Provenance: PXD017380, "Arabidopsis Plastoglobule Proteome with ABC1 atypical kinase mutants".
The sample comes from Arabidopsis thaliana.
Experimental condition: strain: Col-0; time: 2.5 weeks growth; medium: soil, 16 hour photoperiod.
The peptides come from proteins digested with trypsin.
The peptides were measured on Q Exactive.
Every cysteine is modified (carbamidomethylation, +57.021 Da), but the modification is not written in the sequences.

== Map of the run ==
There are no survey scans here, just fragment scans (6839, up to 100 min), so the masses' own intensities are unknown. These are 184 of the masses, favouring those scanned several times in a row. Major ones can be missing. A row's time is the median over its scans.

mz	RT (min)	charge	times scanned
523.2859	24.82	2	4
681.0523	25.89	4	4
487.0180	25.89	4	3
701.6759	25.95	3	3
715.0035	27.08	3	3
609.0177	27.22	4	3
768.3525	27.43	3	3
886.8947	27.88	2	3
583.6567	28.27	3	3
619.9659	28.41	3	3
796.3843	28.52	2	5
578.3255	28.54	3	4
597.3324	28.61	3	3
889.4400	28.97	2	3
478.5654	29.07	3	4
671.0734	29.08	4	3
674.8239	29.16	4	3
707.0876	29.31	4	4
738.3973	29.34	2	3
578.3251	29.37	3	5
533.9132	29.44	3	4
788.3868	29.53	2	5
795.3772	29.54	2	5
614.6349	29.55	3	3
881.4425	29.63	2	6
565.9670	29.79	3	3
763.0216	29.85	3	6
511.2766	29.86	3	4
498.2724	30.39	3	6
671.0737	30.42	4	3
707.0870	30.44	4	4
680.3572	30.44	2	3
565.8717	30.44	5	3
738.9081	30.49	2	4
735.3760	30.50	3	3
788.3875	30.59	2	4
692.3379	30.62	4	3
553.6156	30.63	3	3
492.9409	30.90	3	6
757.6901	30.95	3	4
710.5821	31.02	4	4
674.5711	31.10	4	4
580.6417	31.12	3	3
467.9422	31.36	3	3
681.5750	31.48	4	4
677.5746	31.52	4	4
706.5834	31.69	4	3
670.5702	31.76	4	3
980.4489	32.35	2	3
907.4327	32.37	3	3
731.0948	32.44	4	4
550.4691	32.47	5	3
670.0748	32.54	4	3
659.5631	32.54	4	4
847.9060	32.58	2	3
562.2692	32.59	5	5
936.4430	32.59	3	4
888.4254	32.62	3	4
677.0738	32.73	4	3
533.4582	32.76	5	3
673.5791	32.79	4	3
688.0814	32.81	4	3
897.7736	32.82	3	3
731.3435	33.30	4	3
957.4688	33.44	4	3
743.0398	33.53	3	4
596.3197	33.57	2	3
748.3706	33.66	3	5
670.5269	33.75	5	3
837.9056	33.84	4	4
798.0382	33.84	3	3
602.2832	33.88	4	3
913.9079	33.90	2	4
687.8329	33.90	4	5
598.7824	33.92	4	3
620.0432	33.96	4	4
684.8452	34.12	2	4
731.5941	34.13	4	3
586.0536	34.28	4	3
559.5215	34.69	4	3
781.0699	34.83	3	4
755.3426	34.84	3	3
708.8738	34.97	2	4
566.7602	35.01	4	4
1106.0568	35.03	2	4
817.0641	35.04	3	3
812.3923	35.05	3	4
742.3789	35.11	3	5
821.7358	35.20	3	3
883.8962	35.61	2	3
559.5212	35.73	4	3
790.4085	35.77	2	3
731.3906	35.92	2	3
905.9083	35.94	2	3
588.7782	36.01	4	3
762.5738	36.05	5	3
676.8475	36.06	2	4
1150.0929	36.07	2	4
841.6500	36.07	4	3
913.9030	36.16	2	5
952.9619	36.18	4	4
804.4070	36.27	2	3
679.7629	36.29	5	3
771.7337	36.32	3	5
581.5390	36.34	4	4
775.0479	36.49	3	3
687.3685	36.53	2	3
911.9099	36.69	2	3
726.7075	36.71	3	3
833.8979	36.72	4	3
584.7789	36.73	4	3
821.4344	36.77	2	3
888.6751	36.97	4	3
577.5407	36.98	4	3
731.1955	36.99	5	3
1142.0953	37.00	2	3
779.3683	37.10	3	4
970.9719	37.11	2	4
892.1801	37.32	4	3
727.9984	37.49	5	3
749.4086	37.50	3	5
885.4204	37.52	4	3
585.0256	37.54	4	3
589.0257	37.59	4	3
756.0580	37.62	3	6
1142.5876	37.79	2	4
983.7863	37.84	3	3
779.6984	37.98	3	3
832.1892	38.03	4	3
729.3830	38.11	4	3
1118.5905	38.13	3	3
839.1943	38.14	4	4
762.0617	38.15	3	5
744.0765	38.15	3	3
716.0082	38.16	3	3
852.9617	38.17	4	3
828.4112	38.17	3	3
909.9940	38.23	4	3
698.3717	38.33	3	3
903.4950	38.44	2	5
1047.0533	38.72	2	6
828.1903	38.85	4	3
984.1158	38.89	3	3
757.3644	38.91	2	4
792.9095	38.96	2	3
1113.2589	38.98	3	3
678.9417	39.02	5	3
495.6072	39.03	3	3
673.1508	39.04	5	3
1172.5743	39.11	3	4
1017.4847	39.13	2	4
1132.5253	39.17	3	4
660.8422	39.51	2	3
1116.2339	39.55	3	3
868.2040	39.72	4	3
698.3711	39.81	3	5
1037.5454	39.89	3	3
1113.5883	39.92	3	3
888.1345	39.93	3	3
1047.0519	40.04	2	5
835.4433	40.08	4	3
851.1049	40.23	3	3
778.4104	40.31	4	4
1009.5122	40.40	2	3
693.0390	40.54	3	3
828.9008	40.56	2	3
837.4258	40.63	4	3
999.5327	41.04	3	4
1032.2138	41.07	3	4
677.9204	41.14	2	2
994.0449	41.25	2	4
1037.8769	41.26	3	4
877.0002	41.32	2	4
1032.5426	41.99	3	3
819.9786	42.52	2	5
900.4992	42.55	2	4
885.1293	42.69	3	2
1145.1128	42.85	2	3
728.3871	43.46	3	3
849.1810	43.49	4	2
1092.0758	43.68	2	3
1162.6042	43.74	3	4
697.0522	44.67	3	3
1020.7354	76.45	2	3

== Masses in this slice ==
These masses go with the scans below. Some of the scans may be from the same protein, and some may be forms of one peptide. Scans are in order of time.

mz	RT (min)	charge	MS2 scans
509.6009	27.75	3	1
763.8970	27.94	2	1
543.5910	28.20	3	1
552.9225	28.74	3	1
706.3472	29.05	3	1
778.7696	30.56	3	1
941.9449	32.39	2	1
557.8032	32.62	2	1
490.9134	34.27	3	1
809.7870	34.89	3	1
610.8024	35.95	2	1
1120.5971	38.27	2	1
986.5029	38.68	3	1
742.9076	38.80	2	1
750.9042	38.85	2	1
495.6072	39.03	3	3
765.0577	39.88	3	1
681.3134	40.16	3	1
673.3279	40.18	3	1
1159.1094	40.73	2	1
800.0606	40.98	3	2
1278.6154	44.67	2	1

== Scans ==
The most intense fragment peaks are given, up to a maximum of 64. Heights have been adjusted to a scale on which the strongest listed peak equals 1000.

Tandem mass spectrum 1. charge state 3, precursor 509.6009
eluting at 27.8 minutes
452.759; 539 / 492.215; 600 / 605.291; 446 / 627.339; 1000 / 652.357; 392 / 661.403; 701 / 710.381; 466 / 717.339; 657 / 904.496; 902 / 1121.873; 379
What each peak is:
627.34 y6
904.50 y9-H2O
492.22 b4
710.38 y7-H2O
605.29 b5
Candidate: FSQEIPPTPGQPTK (prob. 0.60); another sequence or form (prob. 0.40)
Source protein: Puromycin-sensitive aminopeptidase (MPA1, Q8H0S9), if the peptide is right

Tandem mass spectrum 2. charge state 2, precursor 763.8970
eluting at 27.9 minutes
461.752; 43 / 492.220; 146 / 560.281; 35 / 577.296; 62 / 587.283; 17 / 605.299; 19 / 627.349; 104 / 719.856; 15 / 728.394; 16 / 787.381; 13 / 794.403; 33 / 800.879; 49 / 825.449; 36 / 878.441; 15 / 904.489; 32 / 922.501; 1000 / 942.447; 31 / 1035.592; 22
What each peak is:
922.50 y9
627.35 y6
577.30 a5
461.75 y9 2+
825.45 y8
904.49 y9-H2O
1035.59 y10
605.30 b5
587.28 b5-H2O
728.39 y7
Candidate: FSQEIPPTPGQPTK (prob. 0.90)
Source protein: Puromycin-sensitive aminopeptidase (MPA1, Q8H0S9)

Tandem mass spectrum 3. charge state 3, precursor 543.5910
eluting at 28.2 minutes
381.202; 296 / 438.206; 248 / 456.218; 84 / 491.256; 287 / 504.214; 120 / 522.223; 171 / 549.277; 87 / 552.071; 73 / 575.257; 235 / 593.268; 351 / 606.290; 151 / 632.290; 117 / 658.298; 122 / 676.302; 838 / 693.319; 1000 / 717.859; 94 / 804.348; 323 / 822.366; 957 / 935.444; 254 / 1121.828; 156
What each peak is:
693.32 y6
822.37 y7
676.30 b7-H2O
593.27 b6
804.35 y7-H2O
491.26 y4
935.44 y8
575.26 b6-H2O
522.22 b5
606.29 y5
504.21 b5-H2O
Candidate: HTPEGATLESDWSAK (prob. 0.99)
Source protein: Transketolase-1, chloroplastic (TKL-1, Q8RWV0)

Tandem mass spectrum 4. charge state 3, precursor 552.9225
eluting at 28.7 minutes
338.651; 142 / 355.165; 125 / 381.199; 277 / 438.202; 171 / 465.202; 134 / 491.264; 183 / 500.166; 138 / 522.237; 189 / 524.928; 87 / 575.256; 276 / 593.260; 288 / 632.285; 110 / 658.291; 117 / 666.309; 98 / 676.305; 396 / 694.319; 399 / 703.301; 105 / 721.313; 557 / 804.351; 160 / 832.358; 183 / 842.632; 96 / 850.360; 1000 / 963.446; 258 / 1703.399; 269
Relative to scan 3, the neutral mass is about 27.99 Da heavier. Shared peaks include that scan's b6 and y4. Shifted by that mass: scan 3's y6 to 721.31, y7 to 850.36, y8 to 963.45.
What each peak is:
850.36 y7
721.31 y6
694.32 b7
676.31 b7-H2O
593.26 b6
575.26 b6-H2O
963.45 y8
522.24 b5
491.26 y4
832.36 y7-H2O
338.65 b7-H2O 2+
465.20 b4
355.17 int PEGA
703.30 y6-H2O
Candidate: HTPEGATLES[Formyl]DWSAK (prob. 0.85); another sequence or form (prob. 0.15)
Source protein: Transketolase-1, chloroplastic (TKL-1, Q8RWV0)

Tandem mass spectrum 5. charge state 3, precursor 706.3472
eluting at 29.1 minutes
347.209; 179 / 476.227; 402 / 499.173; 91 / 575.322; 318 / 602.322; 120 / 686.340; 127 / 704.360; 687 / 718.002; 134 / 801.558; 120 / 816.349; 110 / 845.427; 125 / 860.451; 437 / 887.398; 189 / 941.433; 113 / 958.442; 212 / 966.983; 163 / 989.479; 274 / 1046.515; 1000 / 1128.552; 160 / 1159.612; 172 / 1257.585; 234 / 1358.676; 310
What each peak is:
1046.52 y9
704.36 y6
860.45 y7
575.32 y5
1358.68 y13
989.48 y8
1257.59 b13
958.44 b10
887.40 b9
347.21 y3
1159.61 y10
1128.55 b12
686.34 y6-H2O
816.35 b8
Candidate: ANSYSVHGAALGEK[Formyl]EVEATR (prob. 0.90)
Source protein: Transketolase-1, chloroplastic (TKL-1, Q8RWV0) (or a close relative)

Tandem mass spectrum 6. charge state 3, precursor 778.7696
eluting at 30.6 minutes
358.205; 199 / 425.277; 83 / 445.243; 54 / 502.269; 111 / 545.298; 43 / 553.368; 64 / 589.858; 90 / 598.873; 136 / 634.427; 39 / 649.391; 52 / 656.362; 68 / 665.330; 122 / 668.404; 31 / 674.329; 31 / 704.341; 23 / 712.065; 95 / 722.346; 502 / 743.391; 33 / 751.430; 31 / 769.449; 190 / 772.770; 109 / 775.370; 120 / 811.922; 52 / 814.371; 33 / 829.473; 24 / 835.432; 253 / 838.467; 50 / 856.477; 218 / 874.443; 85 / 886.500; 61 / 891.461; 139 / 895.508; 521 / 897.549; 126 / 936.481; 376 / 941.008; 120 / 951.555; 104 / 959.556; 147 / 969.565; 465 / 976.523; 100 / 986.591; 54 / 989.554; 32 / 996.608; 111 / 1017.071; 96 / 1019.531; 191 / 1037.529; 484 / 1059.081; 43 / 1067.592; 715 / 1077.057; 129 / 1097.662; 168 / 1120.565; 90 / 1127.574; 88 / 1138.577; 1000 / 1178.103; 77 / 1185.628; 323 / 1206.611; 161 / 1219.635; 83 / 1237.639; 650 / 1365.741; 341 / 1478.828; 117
What each peak is:
1138.58 y11
1067.59 y20 2+
1237.64 y12
895.51 y17 2+
722.35 y7
1037.53 y10
969.57 b9
936.48 y9
1365.74 y13
835.43 y8
856.48 b8
358.21 y3
1097.66 b10
959.56 y18 2+
598.87 b11 2+
665.33 y6
1478.83 y14
502.27 y5
772.77 p-H2O 3+
951.56 b9-H2O
1017.07 y19 2+
712.07 y20 3+
589.86 b11-H2O 2+
1120.57 y11-H2O
425.28 int PTLI
1219.64 y12-H2O
553.37 int PTLIK
886.50 y17-H2O 2+
445.24 y4
649.39 b12 2+
838.47 b8-H2O
1059.08 y20-NH3 2+
545.30 b5
743.39 b7
704.34 y7-H2O
Candidate: TVTDKPTLIKVTTTIGYGSPNK (prob. 0.99)
Source protein: Transketolase-1, chloroplastic (TKL-1, Q8RWV0)

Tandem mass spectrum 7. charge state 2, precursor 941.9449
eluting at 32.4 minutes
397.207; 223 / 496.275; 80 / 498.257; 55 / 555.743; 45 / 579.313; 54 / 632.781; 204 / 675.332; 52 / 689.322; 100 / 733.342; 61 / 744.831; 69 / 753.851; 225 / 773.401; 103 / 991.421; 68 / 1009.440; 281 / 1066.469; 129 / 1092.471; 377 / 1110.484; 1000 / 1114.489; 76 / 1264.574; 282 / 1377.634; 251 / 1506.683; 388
What each peak is:
1110.48 b10
1506.68 b14
1092.47 b10-H2O
1264.57 b12
1009.44 b9
1377.63 b13
753.85 b14 2+
397.21 int PGIE
632.78 b12 2+
773.40 y8
689.32 b13 2+
496.28 int PGIEV
744.83 b14-H2O 2+
991.42 b9-H2O
555.74 b10 2+
Candidate: TPGHPENFETPGIEVTTG (prob. 0.90)
Source protein: Transketolase-1, chloroplastic (TKL-1, Q8RWV0)

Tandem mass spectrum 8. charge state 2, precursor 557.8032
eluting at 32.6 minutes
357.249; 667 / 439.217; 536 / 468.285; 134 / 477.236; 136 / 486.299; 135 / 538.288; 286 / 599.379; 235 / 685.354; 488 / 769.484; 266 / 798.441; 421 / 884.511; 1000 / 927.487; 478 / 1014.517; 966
What each peak is:
884.51 y8
357.25 y3
769.48 y7
599.38 y5
486.30 y4
468.29 y4-H2O
Candidate: TEDGLLEPLK (prob. 0.99)
Source protein: Alanine--tRNA ligase, chloroplastic/mitochondrial (EMB86, Q9FFC7)

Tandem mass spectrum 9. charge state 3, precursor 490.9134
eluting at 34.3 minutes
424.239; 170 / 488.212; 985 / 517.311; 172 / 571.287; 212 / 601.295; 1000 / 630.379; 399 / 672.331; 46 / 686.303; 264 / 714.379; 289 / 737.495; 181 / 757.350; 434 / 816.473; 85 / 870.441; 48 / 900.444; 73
What each peak is:
601.30 b5
488.21 b4
757.35 y6
714.38 b6
686.30 y5
571.29 y4
900.44 b8
870.44 y7
Candidate: TRDDILADFYNK (prob. 0.90)
Source protein: Puromycin-sensitive aminopeptidase (MPA1, Q8H0S9)

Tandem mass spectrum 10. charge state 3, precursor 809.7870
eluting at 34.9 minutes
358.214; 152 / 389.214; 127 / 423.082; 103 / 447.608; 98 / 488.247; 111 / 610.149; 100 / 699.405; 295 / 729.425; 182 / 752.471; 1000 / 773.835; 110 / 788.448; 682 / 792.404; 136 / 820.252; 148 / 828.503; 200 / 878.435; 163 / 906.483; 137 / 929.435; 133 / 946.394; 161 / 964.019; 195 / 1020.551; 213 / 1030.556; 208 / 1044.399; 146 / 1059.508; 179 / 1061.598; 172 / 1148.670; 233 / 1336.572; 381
What each peak is:
752.47 y7
699.41 y12 2+
1030.56 b9
828.50 b7
729.43 b6
358.21 y3
Candidate: KLM[Oxidation]LNLVSDFQQNKPLALNPK (prob. 0.90)
Source protein: Puromycin-sensitive aminopeptidase (MPA1, Q8H0S9)

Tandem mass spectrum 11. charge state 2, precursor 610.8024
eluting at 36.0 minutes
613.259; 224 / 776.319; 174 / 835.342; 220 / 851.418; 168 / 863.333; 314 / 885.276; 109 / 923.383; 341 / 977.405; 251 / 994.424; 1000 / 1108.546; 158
What each peak is:
994.42 y8
923.38 y7
977.41 y8-NH3
613.26 y5
776.32 y6
Candidate: LIAFYDDNHI (prob. 0.90)
Source protein: Transketolase-1, chloroplastic (TKL-1, Q8RWV0) (or a close relative)

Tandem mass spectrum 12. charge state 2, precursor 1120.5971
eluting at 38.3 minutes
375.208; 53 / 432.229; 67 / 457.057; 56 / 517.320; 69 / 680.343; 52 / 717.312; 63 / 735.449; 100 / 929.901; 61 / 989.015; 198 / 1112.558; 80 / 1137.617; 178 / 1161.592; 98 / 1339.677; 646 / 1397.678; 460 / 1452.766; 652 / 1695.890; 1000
What each peak is:
1695.89 y16
1452.77 y13
1339.68 y12
989.02 y19-NH3 2+
1137.62 y10
735.45 y6
432.23 b4
375.21 b3
Candidate: FVQGLGSVLSDSSLDKEFIAK (prob. 0.90)
Source protein: Puromycin-sensitive aminopeptidase (MPA1, Q8H0S9)

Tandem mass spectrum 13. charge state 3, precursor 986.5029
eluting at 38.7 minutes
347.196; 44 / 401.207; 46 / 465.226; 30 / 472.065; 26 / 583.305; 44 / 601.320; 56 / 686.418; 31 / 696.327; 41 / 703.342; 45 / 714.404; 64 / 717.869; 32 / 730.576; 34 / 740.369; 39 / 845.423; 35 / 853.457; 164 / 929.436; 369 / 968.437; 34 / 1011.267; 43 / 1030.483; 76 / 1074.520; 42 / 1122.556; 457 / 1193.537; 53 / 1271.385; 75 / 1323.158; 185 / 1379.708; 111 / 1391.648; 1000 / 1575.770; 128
What each peak is:
1391.65 y13
1122.56 y21 2+
929.44 y9
1575.77 y15
1030.48 y10
714.40 b7
601.32 b6
1193.54 y11
401.21 int ITGE
703.34 y7
583.31 b6-H2O
696.33 y13 2+
465.23 y9 2+
Candidate: SIITGELPAGWEKALPTYTPESPGDATR (prob. 0.90)
Source protein: Transketolase-1, chloroplastic (TKL-1, Q8RWV0)

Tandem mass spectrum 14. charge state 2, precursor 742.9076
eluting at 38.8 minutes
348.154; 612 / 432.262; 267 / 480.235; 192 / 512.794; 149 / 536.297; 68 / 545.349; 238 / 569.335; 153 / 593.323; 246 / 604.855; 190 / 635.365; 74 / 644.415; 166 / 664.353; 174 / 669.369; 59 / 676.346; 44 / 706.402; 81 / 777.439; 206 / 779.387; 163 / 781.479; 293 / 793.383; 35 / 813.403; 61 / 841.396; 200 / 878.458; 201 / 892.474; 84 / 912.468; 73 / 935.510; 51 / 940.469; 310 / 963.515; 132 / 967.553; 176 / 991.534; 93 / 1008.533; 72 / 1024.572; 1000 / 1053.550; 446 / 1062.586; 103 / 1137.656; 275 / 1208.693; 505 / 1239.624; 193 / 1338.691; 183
What each peak is:
1024.57 y8
348.15 b3
1208.69 y10
1053.55 b9
940.47 b8
781.48 y6
1137.66 y9
432.26 y3
545.35 y4
841.40 b7
1239.62 b10
480.24 int GWHV
604.86 y10 2+
1338.69 b11
967.55 y7
644.42 y5
569.34 y9 2+
512.79 y8 2+
912.47 a8
536.30 int WHVI
813.40 a7
669.37 y11 2+
Candidate: FEALGWHVIWVK (prob. 0.99)
Source protein: Transketolase-1, chloroplastic (TKL-1, Q8RWV0) (or a close relative)

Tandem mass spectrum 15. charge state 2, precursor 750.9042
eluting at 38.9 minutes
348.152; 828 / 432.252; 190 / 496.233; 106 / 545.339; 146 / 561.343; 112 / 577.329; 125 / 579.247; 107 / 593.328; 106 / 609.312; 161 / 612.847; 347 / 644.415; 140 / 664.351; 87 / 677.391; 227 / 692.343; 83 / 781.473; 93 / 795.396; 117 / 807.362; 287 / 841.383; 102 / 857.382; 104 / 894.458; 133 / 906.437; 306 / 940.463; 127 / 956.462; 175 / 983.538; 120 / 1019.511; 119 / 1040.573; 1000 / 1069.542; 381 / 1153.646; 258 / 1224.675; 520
Compared with scan 14, this peptide measures about 15.99 Da heavier. Shared peaks include scan 14's b3, y3, y4, y5 and y6. Moved by the same mass: that scan's b7 to 857.38, b8 to 956.46, b9 to 1069.54, y7 to 983.54, y8 to 1040.57.
What each peak is:
1040.57 y8
348.15 b3
1224.68 y10
1069.54 b9
612.85 y10 2+
1153.65 y9
432.25 y3
956.46 b8
545.34 y4
644.42 y5
577.33 y9 2+
983.54 y7
857.38 b7
781.47 y6
Candidate: FEALGW[Oxidation]HVIWVK (prob. 0.75); another sequence or form (prob. 0.25)
Source protein: Transketolase-1, chloroplastic (TKL-1, Q8RWV0) (or a close relative), if the peptide is right

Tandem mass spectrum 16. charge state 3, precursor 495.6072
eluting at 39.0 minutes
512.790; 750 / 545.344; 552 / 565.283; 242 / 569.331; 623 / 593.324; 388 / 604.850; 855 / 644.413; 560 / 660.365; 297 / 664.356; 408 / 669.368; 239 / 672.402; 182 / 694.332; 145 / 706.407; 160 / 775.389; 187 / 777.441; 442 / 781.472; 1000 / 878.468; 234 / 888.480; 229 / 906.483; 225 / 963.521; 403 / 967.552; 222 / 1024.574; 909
Same neutral mass as scan 14, in a different charge state and at about the same time. Shared peaks include scan 14's y5, y6, y7, y8, y8 2+, y9 2+, y10 2+ and y11 2+.
What each peak is:
781.47 y6
1024.57 y8
604.85 y10 2+
512.79 y8 2+
569.33 y9 2+
644.41 y5
545.34 y4
660.37 y11-H2O 2+
669.37 y11 2+
967.55 y7
Candidate: FEALGWHVIWVK (prob. 0.99)
Source protein: Transketolase-1, chloroplastic (TKL-1, Q8RWV0) (or a close relative)

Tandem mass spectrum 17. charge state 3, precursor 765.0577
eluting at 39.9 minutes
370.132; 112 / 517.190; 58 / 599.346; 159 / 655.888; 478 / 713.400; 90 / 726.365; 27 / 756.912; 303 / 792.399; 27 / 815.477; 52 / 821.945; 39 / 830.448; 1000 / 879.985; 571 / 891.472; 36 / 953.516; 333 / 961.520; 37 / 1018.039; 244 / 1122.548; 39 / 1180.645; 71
What each peak is:
830.45 y14 2+
879.99 y15 2+
655.89 y11 2+
953.52 y16 2+
756.91 y13 2+
1018.04 y17 2+
599.35 y10 2+
370.13 b3-H2O
713.40 y12 2+
1180.65 y10-NH3
517.19 b4-H2O
815.48 y7
821.95 y14-NH3 2+
Candidate: EEEFVFSDIPERPVPSLFR (prob. 0.99)
Source protein: Puromycin-sensitive aminopeptidase (MPA1, Q8H0S9)

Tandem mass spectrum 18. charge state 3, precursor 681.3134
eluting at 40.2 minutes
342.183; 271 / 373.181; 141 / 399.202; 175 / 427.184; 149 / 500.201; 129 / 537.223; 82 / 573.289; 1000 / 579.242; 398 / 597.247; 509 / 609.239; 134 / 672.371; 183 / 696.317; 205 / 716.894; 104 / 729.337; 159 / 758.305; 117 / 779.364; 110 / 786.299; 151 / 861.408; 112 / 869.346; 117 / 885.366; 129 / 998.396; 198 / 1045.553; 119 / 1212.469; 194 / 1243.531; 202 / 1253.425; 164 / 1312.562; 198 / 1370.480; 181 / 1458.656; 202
What each peak is:
597.25 y5
579.24 y5-H2O
342.18 b3
696.32 y6
399.20 b4
729.34 y12 2+
500.20 y4
Candidate: NNLGWPYEPFQVPDDVK, carrying an aluminium ion in place of three protons (+23.958 Da) at an undetermined site (prob. 0.40); another sequence or form (prob. 0.60)
Source protein: Transketolase-1, chloroplastic (TKL-1, Q8RWV0), if the peptide is right

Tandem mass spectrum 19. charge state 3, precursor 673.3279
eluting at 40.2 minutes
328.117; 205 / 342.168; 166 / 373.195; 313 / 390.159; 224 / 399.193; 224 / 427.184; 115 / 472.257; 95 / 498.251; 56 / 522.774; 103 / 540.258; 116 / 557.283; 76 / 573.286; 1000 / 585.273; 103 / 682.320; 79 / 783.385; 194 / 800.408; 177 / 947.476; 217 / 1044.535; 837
What each peak is:
573.29 y5
1044.54 y9
399.19 b4
947.48 y8
783.39 y7-NH3
800.41 y7
342.17 b3
522.77 y9 2+
585.27 b5
682.32 b6
Candidate: NNLGWPYEPFQVPDDVK (prob. 0.90)
Source protein: Transketolase-1, chloroplastic (TKL-1, Q8RWV0)

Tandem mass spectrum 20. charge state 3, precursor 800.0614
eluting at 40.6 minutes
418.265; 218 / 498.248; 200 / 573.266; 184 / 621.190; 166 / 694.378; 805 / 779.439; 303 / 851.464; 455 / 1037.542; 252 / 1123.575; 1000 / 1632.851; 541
What each peak is:
1123.58 y10
694.38 y6
418.27 y4
573.27 b5
Candidate: AQLEMIM[Oxidation]SANGLSENVFEIASK (prob. 0.50); AQLEM[Oxidation]IMSANGLSENVFEIASK (prob. 0.05); another sequence or form (prob. 0.45)
Localization is not certain.
Source protein: Puromycin-sensitive aminopeptidase (MPA1, Q8H0S9), if the peptide is right

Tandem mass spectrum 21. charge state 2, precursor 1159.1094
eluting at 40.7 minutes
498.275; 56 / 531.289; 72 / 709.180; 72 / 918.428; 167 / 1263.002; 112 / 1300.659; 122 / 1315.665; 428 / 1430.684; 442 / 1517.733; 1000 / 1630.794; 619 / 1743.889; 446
What each peak is:
1517.73 y15
1630.79 y16
1743.89 y17
1430.68 y14
1315.67 y13
918.43 y9
531.29 y5
Candidate: TLYPVLLSN[Deamidated]GNLISQGDIEGGR (prob. 0.90)
Source protein: Puromycin-sensitive aminopeptidase (MPA1, Q8H0S9)

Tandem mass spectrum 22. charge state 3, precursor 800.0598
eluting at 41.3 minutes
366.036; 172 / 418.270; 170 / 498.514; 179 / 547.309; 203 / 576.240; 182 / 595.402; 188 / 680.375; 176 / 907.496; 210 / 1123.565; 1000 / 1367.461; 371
What each peak is:
1123.57 y10
907.50 y8
547.31 y5
418.27 y4
Candidate: AQLEMIM[Oxidation]SANGLSENVFEIASK (prob. 0.30); AQLEM[Oxidation]IMSANGLSENVFEIASK (prob. 0.30); another sequence or form (prob. 0.40)
Localization is not certain.
Source protein: Puromycin-sensitive aminopeptidase (MPA1, Q8H0S9), if the peptide is right

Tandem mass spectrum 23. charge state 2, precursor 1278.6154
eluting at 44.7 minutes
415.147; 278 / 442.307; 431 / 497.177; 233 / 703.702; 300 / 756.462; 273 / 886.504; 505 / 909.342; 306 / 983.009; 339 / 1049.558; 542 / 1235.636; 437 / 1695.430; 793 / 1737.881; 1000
What each peak is:
1737.88 y15
1049.56 y10
886.50 y9
1235.64 y11
442.31 y4
Candidate: DANNADFANFLQWYSQAGTPVVK (prob. 0.60); another sequence or form (prob. 0.40)
Source protein: Puromycin-sensitive aminopeptidase (MPA1, Q8H0S9), if the peptide is right

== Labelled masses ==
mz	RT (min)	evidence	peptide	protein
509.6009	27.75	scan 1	FSQEIPPTPGQPTK (uncertain)	MPA1, if the peptide is right
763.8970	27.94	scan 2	FSQEIPPTPGQPTK	MPA1
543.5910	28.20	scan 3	HTPEGATLESDWSAK	TKL-1
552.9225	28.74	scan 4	HTPEGATLES[Formyl]DWSAK	TKL-1
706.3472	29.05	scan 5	ANSYSVHGAALGEK[Formyl]EVEATR	TKL-1 (or a close relative)
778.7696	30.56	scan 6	TVTDKPTLIKVTTTIGYGSPNK	TKL-1
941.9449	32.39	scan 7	TPGHPENFETPGIEVTTG	TKL-1
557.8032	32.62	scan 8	TEDGLLEPLK	EMB86
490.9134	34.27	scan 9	TRDDILADFYNK	MPA1
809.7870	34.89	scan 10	KLM[Oxidation]LNLVSDFQQNKPLALNPK	MPA1
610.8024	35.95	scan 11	LIAFYDDNHI	TKL-1 (or a close relative)
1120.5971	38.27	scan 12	FVQGLGSVLSDSSLDKEFIAK	MPA1
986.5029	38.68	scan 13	SIITGELPAGWEKALPTYTPESPGDATR	TKL-1
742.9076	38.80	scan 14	FEALGWHVIWVK	TKL-1 (or a close relative)
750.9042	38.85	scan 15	FEALGW[Oxidation]HVIWVK (uncertain)	TKL-1 (or a close relative), if the peptide is right
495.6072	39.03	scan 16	FEALGWHVIWVK	TKL-1 (or a close relative)
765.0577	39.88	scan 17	EEEFVFSDIPERPVPSLFR	MPA1
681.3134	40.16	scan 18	NNLGWPYEPFQVPDDVK + an aluminium ion in place of three protons (+23.958 Da) (site open) (only a guess)	TKL-1, if the peptide is right
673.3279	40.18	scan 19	NNLGWPYEPFQVPDDVK	TKL-1
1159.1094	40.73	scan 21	TLYPVLLSN[Deamidated]GNLISQGDIEGGR	MPA1
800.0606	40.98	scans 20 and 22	AQLEMIM[Oxidation]SANGLSENVFEIASK (uncertain)	MPA1, if the peptide is right
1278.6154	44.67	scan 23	DANNADFANFLQWYSQAGTPVVK (uncertain)	MPA1, if the peptide is right

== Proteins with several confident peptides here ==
- Scans 2, 9, 10, 12, 17 and 21: 6 peptides of Puromycin-sensitive aminopeptidase (MPA1, Q8H0S9). These scans cover residues 154-175, 469-482, 528-546, 586-627 and 740-751 of its 883 residues. Scans 1, 20, 22 and 23 may belong here too.
- Scans 3, 4, 5, 6, 7, 11, 13, 14, 16 and 19: 8 peptides of Transketolase-1, chloroplastic (TKL-1, Q8RWV0). These scans cover residues 175-192, 256-265, 283-294, 312-370, 376-390 and 407-434 of its 741 residues. 3 of the peptides could also come from a close relative. Scans 15 and 18 may belong here too.